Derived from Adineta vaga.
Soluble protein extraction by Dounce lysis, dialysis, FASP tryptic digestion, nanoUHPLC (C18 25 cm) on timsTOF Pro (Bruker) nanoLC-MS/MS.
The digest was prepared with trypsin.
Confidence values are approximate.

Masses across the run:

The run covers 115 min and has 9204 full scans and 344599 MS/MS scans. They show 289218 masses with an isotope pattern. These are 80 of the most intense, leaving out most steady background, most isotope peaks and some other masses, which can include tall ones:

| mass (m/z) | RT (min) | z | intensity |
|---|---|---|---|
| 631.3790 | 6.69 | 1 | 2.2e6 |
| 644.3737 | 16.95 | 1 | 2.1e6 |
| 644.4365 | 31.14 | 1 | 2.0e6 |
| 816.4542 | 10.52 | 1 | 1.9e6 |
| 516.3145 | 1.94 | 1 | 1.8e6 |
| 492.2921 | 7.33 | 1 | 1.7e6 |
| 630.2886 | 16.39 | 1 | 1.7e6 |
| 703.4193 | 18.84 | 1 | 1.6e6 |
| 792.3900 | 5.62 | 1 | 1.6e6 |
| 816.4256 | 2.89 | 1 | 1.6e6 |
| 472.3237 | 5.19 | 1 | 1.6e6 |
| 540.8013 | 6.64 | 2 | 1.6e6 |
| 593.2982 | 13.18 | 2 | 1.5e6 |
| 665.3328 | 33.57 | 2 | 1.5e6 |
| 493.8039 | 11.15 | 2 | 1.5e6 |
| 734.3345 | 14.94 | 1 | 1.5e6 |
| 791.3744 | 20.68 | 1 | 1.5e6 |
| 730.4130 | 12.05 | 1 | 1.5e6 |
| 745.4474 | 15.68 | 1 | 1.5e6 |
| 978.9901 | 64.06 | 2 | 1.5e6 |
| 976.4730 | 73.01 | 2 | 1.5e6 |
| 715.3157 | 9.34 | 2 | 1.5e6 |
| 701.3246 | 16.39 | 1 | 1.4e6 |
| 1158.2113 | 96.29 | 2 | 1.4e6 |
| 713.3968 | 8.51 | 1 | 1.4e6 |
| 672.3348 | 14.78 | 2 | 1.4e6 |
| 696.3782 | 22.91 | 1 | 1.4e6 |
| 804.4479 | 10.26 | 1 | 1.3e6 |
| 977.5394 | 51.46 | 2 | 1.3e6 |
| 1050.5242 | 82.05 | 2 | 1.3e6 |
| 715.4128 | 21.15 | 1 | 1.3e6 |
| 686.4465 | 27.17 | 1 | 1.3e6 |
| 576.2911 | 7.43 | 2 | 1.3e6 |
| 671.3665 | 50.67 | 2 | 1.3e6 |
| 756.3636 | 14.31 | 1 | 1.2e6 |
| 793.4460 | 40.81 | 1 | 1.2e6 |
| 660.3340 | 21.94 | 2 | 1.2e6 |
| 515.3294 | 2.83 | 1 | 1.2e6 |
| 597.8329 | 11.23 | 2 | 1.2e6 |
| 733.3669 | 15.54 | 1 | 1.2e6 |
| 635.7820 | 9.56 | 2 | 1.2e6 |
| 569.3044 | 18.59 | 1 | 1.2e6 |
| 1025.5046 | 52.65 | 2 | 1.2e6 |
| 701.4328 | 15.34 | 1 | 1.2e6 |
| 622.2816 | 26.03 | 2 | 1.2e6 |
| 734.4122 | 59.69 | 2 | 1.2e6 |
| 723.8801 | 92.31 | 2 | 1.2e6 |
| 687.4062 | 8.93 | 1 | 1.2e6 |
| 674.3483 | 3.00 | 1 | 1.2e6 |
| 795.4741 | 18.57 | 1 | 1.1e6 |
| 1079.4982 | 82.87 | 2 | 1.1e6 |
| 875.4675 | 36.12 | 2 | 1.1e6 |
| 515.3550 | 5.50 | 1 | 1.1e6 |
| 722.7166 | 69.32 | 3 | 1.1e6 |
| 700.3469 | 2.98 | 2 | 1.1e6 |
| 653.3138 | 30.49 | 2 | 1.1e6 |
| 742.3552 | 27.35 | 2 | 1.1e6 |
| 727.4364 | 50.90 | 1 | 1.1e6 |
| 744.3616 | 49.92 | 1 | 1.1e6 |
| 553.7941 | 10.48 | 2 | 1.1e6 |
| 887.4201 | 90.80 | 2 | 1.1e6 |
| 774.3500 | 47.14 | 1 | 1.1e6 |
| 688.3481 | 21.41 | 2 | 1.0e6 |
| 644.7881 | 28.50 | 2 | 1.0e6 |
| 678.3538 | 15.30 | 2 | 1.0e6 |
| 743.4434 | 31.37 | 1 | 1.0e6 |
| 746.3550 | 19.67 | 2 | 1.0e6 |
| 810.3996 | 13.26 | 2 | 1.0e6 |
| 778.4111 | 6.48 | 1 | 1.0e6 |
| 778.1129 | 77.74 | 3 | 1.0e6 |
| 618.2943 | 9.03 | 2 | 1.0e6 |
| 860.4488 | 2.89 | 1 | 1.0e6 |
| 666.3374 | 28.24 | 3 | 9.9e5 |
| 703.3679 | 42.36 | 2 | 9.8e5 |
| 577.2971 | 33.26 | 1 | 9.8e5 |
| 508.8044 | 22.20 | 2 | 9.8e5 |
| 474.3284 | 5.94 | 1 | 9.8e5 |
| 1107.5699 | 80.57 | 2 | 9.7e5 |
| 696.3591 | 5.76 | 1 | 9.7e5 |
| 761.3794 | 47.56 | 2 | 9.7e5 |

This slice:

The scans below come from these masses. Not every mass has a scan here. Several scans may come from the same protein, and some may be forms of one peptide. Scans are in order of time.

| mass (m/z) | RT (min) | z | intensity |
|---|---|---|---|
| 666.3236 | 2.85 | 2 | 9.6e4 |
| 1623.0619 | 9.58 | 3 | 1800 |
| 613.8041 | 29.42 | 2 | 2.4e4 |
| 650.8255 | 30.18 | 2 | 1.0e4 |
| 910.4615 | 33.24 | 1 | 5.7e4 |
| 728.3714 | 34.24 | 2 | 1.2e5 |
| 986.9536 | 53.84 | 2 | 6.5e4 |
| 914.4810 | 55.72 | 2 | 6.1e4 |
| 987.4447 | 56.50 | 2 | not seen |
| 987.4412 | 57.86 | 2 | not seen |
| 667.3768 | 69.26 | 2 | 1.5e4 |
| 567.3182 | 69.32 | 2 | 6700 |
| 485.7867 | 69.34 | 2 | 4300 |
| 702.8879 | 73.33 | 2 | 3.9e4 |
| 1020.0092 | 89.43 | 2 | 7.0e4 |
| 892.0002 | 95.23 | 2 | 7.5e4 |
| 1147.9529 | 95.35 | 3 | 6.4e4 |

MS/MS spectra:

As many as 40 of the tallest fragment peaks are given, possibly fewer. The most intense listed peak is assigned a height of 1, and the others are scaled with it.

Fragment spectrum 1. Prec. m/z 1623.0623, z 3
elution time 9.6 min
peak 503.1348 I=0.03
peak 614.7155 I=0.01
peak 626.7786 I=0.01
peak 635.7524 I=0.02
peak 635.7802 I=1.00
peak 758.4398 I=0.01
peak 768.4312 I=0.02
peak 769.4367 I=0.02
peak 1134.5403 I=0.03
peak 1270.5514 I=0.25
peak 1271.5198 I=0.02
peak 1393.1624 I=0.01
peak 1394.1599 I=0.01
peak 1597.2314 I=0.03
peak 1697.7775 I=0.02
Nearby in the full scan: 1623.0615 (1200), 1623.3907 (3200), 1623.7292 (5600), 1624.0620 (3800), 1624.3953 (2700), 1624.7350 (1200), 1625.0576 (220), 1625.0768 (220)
Likeliest peptide: unknown

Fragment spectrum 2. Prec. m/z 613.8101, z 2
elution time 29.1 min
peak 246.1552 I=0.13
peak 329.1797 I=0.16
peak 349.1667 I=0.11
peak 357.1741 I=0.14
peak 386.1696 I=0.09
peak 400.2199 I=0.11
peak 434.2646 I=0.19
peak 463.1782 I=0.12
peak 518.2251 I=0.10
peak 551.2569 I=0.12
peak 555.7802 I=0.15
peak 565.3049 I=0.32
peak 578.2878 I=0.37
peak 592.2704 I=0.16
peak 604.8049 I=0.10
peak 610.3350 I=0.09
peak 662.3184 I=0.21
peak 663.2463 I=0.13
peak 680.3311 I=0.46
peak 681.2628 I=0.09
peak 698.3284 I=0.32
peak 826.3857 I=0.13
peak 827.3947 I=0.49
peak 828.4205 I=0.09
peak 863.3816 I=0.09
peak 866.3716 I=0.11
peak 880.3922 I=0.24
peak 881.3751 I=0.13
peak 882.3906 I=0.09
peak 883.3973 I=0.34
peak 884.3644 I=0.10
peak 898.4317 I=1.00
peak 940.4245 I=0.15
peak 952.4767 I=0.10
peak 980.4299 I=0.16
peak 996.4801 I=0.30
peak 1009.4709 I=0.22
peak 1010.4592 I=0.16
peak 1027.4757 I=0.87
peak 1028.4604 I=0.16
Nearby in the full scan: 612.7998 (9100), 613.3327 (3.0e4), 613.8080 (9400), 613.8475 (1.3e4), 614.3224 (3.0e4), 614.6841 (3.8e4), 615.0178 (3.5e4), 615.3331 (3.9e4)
Likeliest peptide: AKEAFDMSISK [favoured]; alternatively AKEAFDMSLSK [outside chance]
Assignments, assuming the first: 329.1797 [b3]; 400.2199 [b4]; 434.2646 [y4]; 565.3049 [y5]; 578.2878 [y10(2+)]; 604.8049 [prec-H2O(2+)]; 662.3184 [b6]; 680.3311 [y6]; 827.3947 [y7]; 880.3922 [b8]; 898.4317 [y8]; 1009.4709 [y9-H2O]; 1010.4592 [y9-NH3]; 1027.4757 [y9]

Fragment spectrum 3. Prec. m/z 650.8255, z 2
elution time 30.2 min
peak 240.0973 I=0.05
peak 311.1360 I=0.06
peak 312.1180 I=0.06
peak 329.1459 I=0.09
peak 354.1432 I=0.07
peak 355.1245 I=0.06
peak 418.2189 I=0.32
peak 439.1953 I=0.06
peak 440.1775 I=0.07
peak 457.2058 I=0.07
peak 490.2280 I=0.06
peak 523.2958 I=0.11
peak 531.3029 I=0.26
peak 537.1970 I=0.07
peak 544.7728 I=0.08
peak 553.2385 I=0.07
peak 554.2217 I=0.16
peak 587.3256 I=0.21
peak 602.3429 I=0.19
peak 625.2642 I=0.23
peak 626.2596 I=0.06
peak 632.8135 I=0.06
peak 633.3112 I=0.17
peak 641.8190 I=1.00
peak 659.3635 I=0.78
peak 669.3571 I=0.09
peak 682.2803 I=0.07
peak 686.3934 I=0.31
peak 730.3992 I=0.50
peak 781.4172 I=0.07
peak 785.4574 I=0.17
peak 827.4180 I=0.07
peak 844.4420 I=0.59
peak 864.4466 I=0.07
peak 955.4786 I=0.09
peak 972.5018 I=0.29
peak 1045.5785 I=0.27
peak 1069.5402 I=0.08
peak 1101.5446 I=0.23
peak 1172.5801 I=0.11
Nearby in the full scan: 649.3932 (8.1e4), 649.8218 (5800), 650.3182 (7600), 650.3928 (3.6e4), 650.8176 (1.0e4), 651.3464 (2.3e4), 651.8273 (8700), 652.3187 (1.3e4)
Likeliest peptide: QAEQNAGALGWR [secure]
Assignments: 311.1360 [b3-H2O]; 312.1180 [b3-NH3]; 329.1459 [b3]; 418.2189 [y3]; 439.1953 [b4-H2O]; 440.1775 [b4-NH3]; 457.2058 [b4]; 531.3029 [y4]; 553.2385 [b5-H2O]; 554.2217 [b5-NH3]; 602.3429 [y5]; 625.2642 [b6-NH3]; 641.8190 [prec-H2O(2+)]; 659.3635 [y6]; 682.2803 [b7-NH3]; 730.3992 [y7]; 827.4180 [y8-NH3]; 844.4420 [y8]; 955.4786 [y9-NH3]; 972.5018 [y9]; 1101.5446 [y10]; 1172.5801 [y11]

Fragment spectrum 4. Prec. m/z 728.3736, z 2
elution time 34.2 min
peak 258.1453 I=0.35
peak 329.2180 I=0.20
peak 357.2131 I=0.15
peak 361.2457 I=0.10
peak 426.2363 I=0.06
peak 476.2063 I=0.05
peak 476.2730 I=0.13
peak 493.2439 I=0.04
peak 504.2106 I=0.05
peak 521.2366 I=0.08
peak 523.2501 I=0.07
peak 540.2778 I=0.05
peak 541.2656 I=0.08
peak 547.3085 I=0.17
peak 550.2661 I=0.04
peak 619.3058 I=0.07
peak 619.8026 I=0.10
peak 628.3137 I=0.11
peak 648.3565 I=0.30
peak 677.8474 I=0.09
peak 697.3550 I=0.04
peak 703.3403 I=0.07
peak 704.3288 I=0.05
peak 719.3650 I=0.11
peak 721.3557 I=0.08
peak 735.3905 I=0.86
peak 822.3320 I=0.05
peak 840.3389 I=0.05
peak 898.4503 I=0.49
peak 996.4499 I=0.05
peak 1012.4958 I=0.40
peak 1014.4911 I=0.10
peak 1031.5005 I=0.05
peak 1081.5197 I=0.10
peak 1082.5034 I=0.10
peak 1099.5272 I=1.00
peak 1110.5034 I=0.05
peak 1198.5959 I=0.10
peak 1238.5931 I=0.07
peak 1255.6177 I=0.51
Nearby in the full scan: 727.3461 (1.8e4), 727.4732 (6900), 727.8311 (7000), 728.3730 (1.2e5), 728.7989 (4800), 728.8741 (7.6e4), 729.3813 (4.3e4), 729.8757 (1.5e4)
Likeliest peptide: TVGVSNYSTADTIK [secure]
Assignments: 258.1453 [b3]; 329.2180 [a4]; 357.2131 [b4]; 361.2457 [y3]; 426.2363 [b5-H2O]; 476.2730 [y4]; 540.2778 [b6-H2O]; 541.2656 [b6-NH3]; 547.3085 [y5]; 550.2661 [y10(2+)]; 619.3058 [y12-H2O(2+)]; 619.8026 [y12-NH3(2+)]; 628.3137 [y12(2+)]; 648.3565 [y6]; 677.8474 [y13(2+)]; 703.3403 [b7-H2O]; 704.3288 [b7-NH3]; 719.3650 [prec-H2O(2+)]; 721.3557 [b7]; 735.3905 [y7]; 898.4503 [y8]; 1012.4958 [y9]; 1081.5197 [y10-H2O]; 1082.5034 [y10-NH3]; 1099.5272 [y10]; 1198.5959 [y11]; 1238.5931 [y12-NH3]; 1255.6177 [y12]

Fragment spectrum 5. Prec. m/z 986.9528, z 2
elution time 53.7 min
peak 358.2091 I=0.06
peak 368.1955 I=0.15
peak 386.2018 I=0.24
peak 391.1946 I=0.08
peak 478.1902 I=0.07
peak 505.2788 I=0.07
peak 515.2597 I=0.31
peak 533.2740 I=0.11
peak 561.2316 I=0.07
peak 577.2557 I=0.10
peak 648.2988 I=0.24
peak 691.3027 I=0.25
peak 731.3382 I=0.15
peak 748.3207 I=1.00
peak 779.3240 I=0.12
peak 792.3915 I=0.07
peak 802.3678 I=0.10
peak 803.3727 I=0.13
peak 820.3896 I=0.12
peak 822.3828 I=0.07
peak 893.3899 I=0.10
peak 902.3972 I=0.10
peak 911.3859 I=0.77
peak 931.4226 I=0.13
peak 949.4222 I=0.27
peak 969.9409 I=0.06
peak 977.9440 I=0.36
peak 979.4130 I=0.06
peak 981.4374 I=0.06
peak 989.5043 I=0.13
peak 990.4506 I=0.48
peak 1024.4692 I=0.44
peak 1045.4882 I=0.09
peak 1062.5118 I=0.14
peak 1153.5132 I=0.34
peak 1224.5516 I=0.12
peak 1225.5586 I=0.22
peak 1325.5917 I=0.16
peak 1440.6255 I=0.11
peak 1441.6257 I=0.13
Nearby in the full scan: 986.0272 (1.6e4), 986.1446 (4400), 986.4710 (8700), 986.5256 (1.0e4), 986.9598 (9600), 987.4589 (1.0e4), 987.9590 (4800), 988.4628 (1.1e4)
Likeliest peptide: GINTFDTAEIYGNGESER [secure]
Assignments: 358.2091 [a4]; 368.1955 [b4-H2O]; 386.2018 [b4]; 391.1946 [y3]; 478.1902 [int NTFD]; 505.2788 [a5]; 515.2597 [b5-H2O]; 533.2740 [b5]; 577.2557 [y5]; 648.2988 [b6]; 691.3027 [y6]; 731.3382 [b7-H2O]; 748.3207 [y7]; 792.3915 [a8]; 802.3678 [b8-H2O]; 820.3896 [b8]; 911.3859 [y8]; 931.4226 [b9-H2O]; 949.4222 [b9]; 977.9440 [prec-H2O(2+)]; 1024.4692 [y9]; 1045.4882 [b10-NH3]; 1062.5118 [b10]; 1153.5132 [y10]; 1224.5516 [y11]; 1225.5586 [b11]; 1325.5917 [y12]; 1440.6255 [y13]; 1441.6257 [y13 M+1]

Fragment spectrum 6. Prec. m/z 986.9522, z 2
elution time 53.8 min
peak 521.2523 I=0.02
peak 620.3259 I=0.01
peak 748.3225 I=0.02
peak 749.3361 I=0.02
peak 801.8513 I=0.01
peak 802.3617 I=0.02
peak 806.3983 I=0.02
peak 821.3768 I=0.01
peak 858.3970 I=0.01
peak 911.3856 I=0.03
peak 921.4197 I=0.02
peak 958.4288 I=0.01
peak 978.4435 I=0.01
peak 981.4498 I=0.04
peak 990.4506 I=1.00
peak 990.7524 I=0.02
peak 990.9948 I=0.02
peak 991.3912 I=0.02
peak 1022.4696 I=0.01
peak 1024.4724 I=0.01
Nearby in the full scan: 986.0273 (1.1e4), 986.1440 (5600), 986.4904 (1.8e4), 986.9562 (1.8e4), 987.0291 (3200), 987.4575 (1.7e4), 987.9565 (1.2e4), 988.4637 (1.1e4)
Same precursor as scan 5 and at about the same time. The peaks in common include scan 5's y7, y8 and y9.
Likeliest peptide: GINTFDTAEIYGNGESER [probable]
Assignments: 748.3225 [y7]; 749.3361 [b7]; 802.3617 [b8-H2O]; 911.3856 [y8]; 958.4288 [y17(2+)]; 978.4435 [prec-NH3(2+)]; 1024.4724 [y9]

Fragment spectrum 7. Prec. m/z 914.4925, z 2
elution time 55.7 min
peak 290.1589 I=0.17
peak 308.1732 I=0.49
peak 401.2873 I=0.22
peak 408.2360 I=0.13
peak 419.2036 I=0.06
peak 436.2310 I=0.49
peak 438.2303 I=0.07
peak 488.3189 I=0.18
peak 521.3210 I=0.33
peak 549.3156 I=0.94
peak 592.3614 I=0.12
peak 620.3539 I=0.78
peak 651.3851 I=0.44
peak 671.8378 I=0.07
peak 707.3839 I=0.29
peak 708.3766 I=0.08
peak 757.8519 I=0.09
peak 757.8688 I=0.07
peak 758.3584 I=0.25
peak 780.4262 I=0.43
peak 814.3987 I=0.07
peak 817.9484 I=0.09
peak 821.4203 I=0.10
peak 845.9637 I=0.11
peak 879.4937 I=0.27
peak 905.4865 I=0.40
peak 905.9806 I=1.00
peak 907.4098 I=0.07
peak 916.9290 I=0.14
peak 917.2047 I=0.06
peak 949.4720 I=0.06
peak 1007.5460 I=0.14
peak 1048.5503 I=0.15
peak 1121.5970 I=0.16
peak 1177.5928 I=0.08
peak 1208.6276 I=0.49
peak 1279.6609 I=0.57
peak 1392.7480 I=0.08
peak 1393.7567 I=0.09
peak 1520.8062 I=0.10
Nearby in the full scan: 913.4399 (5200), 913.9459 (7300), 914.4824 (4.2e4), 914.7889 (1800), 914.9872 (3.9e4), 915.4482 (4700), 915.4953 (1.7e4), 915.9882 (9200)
Likeliest peptide: HGIQLASNQVEYSLLR [secure]
Assignments: 290.1589 [b3-H2O]; 308.1732 [b3]; 401.2873 [y3]; 408.2360 [a4]; 419.2036 [b4-NH3]; 436.2310 [b4]; 488.3189 [y4]; 521.3210 [a5]; 549.3156 [b5]; 592.3614 [a6]; 620.3539 [b6]; 651.3851 [y5]; 707.3839 [b7]; 780.4262 [y6]; 821.4203 [b8]; 845.9637 [y15(2+)]; 879.4937 [y7]; 905.4865 [prec-H2O(2+)]; 905.9806 [prec-NH3(2+)]; 1007.5460 [y8]; 1048.5503 [b10]; 1121.5970 [y9]; 1177.5928 [b11]; 1208.6276 [y10]; 1279.6609 [y11]; 1392.7480 [y12]; 1393.7567 [y12 M+1]; 1520.8062 [y13]

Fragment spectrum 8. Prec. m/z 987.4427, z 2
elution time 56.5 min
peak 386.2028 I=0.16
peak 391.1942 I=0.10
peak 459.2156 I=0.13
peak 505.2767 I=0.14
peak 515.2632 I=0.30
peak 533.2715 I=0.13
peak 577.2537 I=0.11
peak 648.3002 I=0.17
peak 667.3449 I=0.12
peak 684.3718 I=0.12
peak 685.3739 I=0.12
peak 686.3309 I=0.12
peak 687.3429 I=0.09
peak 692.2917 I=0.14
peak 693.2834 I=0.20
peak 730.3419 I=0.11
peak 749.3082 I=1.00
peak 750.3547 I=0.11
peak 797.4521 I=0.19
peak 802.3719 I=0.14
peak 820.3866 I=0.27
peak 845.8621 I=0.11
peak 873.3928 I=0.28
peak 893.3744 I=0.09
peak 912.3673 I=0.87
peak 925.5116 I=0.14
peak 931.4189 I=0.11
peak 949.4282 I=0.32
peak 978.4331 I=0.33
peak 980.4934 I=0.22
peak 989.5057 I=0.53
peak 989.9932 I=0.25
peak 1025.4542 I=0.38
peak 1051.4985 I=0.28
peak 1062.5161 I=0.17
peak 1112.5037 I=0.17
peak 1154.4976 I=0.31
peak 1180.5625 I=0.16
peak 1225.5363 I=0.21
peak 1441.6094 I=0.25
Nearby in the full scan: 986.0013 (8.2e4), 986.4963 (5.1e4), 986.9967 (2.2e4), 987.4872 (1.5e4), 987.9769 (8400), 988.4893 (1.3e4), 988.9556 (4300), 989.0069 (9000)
Compared with scan 5, this peptide measures about 0.98 Da heavier. Recurring here: scan 5's b4, b5, b6, b8, b9, b10, y3 and y5. Shifted by that mass: scan 5's y6 to 692.2917, y7 to 749.3082, y8 to 912.3673, y9 to 1025.4542, y10 to 1154.4976.
Likeliest peptide: GINTFDTAEIYGN[Deamidated]GESER [secure]
Assignments: 386.2028 [b4]; 391.1942 [y3]; 505.2767 [a5]; 515.2632 [b5-H2O]; 533.2715 [b5]; 577.2537 [y5]; 648.3002 [b6]; 692.2917 [y6]; 749.3082 [y7]; 802.3719 [b8-H2O]; 820.3866 [b8]; 912.3673 [y8]; 931.4189 [b9-H2O]; 949.4282 [b9]; 978.4331 [prec-H2O(2+)]; 1025.4542 [y9]; 1062.5161 [b10]; 1154.4976 [y10]; 1225.5363 [y11]; 1441.6094 [y13]

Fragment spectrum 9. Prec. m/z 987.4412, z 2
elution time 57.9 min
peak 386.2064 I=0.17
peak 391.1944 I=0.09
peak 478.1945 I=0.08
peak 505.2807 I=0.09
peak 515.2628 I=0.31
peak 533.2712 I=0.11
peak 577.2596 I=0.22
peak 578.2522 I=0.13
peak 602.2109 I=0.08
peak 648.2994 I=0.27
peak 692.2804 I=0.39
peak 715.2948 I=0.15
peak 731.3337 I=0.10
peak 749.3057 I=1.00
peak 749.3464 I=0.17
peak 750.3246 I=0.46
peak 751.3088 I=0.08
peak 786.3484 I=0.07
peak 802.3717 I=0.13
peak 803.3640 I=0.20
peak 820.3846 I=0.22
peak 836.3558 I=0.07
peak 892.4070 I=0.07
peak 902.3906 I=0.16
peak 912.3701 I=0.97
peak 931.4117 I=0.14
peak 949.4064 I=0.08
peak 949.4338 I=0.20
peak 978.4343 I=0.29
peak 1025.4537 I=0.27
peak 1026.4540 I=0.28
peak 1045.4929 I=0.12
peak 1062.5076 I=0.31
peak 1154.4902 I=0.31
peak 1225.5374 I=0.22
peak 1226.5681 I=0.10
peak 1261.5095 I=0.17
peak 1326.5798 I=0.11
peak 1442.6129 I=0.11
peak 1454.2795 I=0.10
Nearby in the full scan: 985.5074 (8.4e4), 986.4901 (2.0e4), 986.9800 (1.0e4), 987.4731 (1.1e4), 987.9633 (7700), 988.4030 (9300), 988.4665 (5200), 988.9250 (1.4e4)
The same precursor as scan 8. Shared peaks include scan 8's y3, y5, y6, y7, y8, y9, y10 and y11.
Likeliest peptide: GINTFDTAEIYGN[Deamidated]GESER [secure]
Assignments: 386.2064 [b4]; 391.1944 [y3]; 478.1945 [int NTFD]; 505.2807 [a5]; 515.2628 [b5-H2O]; 533.2712 [b5]; 577.2596 [y5]; 648.2994 [b6]; 692.2804 [y6]; 731.3337 [b7-H2O]; 749.3057 [y7]; 749.3464 [b7]; 802.3717 [b8-H2O]; 803.3640 [b8-NH3]; 820.3846 [b8]; 836.3558 [y15-H2O(2+)]; 902.3906 [y16(2+)]; 912.3701 [y8]; 931.4117 [b9-H2O]; 949.4338 [b9]; 978.4343 [prec-H2O(2+)]; 1025.4537 [y9]; 1026.4540 [y9 M+1]; 1045.4929 [b10-NH3]; 1062.5076 [b10]; 1154.4902 [y10]; 1225.5374 [y11]; 1326.5798 [y12]

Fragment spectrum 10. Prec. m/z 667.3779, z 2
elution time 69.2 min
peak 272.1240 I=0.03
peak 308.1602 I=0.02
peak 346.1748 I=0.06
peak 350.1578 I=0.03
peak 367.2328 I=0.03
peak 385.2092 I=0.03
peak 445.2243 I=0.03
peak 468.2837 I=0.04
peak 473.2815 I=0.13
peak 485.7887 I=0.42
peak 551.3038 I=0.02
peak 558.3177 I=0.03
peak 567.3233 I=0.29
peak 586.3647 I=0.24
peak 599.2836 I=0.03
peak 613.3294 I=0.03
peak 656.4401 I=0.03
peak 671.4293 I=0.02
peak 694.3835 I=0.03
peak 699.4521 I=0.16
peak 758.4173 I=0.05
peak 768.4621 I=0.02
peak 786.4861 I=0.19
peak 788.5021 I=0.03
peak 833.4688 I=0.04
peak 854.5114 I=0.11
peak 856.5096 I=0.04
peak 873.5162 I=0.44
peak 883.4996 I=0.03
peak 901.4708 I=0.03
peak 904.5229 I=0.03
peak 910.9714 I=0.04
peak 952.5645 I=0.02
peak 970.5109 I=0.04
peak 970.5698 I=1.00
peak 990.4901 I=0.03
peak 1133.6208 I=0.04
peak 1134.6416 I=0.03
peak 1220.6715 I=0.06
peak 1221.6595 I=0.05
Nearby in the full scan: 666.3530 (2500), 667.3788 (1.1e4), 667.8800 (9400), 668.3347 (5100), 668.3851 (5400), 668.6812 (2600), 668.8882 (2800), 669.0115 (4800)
Likeliest peptide: LSYPSSLINALR [secure]
Assignments: 272.1240 [int PSS]; 346.1748 [b3-H2O]; 385.2092 [int PSSL]; 473.2815 [y4]; 485.7887 [y9(2+)]; 558.3177 [y10-H2O(2+)]; 567.3233 [y10(2+)]; 586.3647 [y5]; 699.4521 [y6]; 768.4621 [y7-H2O]; 786.4861 [y7]; 873.5162 [y8]; 952.5645 [y9-H2O]; 970.5698 [y9]; 1133.6208 [y10]; 1220.6715 [y11]

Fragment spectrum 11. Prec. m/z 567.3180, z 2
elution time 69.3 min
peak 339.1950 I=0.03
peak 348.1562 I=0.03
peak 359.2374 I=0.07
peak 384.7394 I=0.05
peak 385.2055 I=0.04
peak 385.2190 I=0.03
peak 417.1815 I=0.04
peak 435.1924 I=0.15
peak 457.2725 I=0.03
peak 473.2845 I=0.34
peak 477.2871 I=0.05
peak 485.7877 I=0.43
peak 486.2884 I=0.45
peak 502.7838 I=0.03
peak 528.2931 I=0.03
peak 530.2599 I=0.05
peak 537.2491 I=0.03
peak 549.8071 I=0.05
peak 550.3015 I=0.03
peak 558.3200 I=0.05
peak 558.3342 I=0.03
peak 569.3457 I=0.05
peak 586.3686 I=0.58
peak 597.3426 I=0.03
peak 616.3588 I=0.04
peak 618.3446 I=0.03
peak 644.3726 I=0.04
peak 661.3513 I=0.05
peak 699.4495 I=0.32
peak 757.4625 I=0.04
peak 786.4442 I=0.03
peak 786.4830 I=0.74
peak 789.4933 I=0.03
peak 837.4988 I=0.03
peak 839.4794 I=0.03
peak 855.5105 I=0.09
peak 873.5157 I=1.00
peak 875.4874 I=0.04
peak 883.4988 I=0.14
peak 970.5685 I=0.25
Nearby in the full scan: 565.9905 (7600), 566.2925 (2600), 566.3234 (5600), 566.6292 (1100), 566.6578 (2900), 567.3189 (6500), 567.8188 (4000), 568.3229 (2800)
Likeliest peptide: YPSSLLNALR [uncertain]; alternatively YPSSLINALR [uncertain]
Assignments, assuming the first: 348.1562 [b3]; 359.2374 [y3]; 384.7394 [y7-H2O(2+)]; 385.2055 [int PSSL]; 417.1815 [b4-H2O]; 435.1924 [b4]; 473.2845 [y4]; 485.7877 [y9(2+)]; 486.2884 [y9(2+) M+1]; 530.2599 [b5-H2O]; 558.3200 [prec-H2O(2+)]; 569.3457 [y5-NH3]; 586.3686 [y5]; 661.3513 [b6]; 699.4495 [y6]; 786.4830 [y7]; 855.5105 [y8-H2O]; 873.5157 [y8]; 970.5685 [y9]

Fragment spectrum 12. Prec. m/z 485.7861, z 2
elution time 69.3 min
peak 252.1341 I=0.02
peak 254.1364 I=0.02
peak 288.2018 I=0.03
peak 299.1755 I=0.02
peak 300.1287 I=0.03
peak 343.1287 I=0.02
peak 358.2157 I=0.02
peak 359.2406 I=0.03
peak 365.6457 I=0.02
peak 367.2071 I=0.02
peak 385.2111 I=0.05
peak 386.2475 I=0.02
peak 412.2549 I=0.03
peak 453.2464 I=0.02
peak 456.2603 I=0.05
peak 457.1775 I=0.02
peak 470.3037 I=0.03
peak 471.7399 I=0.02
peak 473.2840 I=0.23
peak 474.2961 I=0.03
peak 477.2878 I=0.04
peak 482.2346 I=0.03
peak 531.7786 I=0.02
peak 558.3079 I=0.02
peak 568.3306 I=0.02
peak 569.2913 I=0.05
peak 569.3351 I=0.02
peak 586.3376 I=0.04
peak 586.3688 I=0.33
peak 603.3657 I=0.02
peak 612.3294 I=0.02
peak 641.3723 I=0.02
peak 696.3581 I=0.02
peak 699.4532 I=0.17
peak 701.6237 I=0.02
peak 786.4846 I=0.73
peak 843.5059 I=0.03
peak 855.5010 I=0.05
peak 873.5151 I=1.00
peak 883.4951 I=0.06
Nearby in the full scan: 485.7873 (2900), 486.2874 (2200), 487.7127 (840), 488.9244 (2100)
Likeliest peptide: PSSLLNALR [uncertain]; alternatively PSSLINALR [uncertain]
Assignments, assuming the first: 288.2018 [y2]; 359.2406 [y3]; 385.2111 [b4]; 412.2549 [int LLNA]; 456.2603 [y4-NH3]; 473.2840 [y4]; 586.3688 [y5]; 699.4532 [y6]; 786.4846 [y7]; 855.5010 [y8-H2O]; 873.5151 [y8]

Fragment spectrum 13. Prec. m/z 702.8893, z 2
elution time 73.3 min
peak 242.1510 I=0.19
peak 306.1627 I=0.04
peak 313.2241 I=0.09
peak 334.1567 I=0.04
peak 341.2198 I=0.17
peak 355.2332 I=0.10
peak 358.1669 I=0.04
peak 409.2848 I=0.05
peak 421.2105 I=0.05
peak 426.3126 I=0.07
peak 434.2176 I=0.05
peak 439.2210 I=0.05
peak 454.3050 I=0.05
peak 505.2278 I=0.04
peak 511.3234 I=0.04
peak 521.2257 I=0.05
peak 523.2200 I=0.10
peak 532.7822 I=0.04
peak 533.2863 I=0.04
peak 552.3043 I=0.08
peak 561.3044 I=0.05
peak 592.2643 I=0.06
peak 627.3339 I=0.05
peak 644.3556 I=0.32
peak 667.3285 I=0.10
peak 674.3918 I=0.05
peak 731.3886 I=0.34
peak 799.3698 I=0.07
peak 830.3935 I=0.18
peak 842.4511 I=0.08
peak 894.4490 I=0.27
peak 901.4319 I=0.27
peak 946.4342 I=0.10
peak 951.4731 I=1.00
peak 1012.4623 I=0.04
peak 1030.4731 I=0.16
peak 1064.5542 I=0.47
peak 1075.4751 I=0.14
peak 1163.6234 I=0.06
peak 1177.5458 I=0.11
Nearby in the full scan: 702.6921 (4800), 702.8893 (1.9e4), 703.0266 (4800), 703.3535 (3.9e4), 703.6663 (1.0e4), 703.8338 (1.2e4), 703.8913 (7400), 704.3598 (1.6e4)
Likeliest peptide: GIAVLGYSPLAMGR [secure]
Assignments: 242.1510 [b3]; 313.2241 [a4]; 341.2198 [b4]; 421.2105 [int LGYS]; 434.2176 [y4]; 439.2210 [y8-NH3(2+)]; 454.3050 [b5]; 511.3234 [b6]; 532.7822 [y10(2+)]; 533.2863 [y10(2+) M+1]; 627.3339 [y6-NH3]; 644.3556 [y6]; 674.3918 [b7]; 731.3886 [y7]; 894.4490 [y8]; 951.4731 [y9]; 1064.5542 [y10]; 1163.6234 [y11]

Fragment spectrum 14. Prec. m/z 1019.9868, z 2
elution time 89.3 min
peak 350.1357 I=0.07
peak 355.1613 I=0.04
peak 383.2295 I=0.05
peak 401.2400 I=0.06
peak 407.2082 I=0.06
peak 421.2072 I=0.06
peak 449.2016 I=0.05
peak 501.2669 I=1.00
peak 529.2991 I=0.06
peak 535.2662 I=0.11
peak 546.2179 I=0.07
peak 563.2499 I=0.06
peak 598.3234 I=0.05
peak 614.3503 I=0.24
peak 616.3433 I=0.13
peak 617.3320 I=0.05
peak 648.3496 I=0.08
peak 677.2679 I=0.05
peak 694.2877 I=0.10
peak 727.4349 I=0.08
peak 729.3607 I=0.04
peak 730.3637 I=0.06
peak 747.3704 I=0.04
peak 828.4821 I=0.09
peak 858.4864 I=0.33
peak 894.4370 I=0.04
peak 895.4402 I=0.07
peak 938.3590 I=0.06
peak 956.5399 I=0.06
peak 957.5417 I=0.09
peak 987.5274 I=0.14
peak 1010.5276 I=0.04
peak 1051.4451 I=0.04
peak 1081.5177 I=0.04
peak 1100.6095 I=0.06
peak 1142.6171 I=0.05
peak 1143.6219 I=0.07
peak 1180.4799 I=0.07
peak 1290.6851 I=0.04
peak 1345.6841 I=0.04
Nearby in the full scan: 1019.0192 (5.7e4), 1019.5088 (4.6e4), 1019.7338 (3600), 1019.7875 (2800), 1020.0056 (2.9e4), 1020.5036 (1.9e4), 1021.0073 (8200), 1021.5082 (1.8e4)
Likeliest peptide: FSDVNMDELEPLLETMR [secure]
Assignments: 350.1357 [b3]; 407.2082 [y3]; 421.2072 [a4]; 449.2016 [b4]; 546.2179 [b5-NH3]; 563.2499 [b5]; 677.2679 [b6-NH3]; 694.2877 [b6]; 938.3590 [b8]; 1051.4451 [b9]; 1180.4799 [b10]; 1345.6841 [y11]

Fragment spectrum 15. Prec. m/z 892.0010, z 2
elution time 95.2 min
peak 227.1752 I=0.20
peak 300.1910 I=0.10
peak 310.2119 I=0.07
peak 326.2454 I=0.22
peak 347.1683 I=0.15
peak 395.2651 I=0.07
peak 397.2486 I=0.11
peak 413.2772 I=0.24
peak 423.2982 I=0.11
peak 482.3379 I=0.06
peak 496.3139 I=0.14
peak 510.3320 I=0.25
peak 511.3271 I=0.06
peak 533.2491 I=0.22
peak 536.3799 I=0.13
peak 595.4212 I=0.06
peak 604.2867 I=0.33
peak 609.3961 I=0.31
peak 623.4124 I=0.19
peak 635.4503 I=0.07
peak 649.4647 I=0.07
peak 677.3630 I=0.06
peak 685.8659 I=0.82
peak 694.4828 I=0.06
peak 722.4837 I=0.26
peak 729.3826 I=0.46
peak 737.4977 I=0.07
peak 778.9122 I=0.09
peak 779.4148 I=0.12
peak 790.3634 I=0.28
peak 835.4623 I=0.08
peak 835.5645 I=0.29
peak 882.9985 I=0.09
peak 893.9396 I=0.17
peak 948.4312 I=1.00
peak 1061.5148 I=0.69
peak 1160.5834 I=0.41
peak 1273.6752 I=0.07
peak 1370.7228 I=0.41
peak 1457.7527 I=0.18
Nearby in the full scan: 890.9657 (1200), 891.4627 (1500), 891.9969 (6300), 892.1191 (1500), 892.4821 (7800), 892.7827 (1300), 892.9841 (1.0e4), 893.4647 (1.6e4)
Likeliest peptide: not identified

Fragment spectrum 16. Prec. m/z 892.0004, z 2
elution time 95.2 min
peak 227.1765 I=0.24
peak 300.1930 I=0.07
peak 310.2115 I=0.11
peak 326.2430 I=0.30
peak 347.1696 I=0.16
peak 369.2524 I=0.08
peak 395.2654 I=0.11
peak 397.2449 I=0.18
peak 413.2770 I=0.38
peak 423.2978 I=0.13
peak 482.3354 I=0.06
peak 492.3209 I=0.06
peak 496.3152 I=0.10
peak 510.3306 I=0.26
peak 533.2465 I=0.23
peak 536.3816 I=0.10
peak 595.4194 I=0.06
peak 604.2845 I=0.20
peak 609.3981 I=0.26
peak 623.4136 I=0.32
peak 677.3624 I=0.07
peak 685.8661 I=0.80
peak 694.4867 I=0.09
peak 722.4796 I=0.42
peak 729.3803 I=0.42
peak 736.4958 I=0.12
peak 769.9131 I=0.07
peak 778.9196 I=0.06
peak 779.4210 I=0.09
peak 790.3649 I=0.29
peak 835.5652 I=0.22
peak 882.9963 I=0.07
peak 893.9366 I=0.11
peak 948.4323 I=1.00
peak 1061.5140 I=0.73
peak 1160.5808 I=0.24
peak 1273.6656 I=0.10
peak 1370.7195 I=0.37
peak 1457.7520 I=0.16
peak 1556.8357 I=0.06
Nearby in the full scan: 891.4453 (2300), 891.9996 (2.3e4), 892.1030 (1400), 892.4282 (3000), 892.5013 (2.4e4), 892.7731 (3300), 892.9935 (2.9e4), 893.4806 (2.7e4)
Likeliest peptide: no confident match

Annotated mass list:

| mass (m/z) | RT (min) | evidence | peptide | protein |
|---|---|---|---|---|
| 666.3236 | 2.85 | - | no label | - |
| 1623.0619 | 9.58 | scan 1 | no label | - |
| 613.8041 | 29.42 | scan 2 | AKEAFDMSISK (I or L uncertain) | NADP-dependent oxidoreductase domain-containing protein (A0A815LIQ5) |
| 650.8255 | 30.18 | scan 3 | QAEQNAGALGWR | NADP-dependent oxidoreductase domain-containing protein (A0A815LIQ5) |
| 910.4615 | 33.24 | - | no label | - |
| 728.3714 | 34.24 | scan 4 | TVGVSNYSTADTIK | a variant or close relative of NADP-dependent oxidoreductase domain-containing protein (A0A815LIQ5) |
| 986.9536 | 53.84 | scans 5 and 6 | GINTFDTAEIYGNGESER | NADP-dependent oxidoreductase domain-containing protein (A0A815LIQ5) |
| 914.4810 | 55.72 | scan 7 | HGIQLASNQVEYSLLR | NADP-dependent oxidoreductase domain-containing protein (A0A815LIQ5) |
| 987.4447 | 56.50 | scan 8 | GINTFDTAEIYGN[Deamidated]GESER | NADP-dependent oxidoreductase domain-containing protein (A0A815LIQ5) |
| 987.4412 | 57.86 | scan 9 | GINTFDTAEIYGN[Deamidated]GESER | NADP-dependent oxidoreductase domain-containing protein (A0A815LIQ5) |
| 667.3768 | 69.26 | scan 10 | LSYPSSLINALR | NADP-dependent oxidoreductase domain-containing protein (A0A815LIQ5) |
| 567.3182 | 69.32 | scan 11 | YPSSLLNALR (I or L uncertain) | NADP-dependent oxidoreductase domain-containing protein (A0A815LIQ5) |
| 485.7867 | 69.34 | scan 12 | PSSLLNALR (I or L uncertain) | NADP-dependent oxidoreductase domain-containing protein (A0A815LIQ5) |
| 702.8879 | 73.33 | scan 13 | GIAVLGYSPLAMGR | NADP-dependent oxidoreductase domain-containing protein (A0A815LIQ5) |
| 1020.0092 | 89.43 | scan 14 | FSDVNMDELEPLLETMR | a variant or close relative of NADP-dependent oxidoreductase domain-containing protein (A0A815LIQ5) |
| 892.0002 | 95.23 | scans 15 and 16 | no label | - |
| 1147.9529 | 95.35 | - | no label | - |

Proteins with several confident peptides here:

- Scans 2, 3, 4, 5, 6, 7, 8, 9, 10, 11, 12, 13 and 14: 10 peptides of NADP-dependent oxidoreductase domain-containing protein (BJG266_LOCUS2497, A0A815LIQ5, Adineta steineri) or of its close relatives.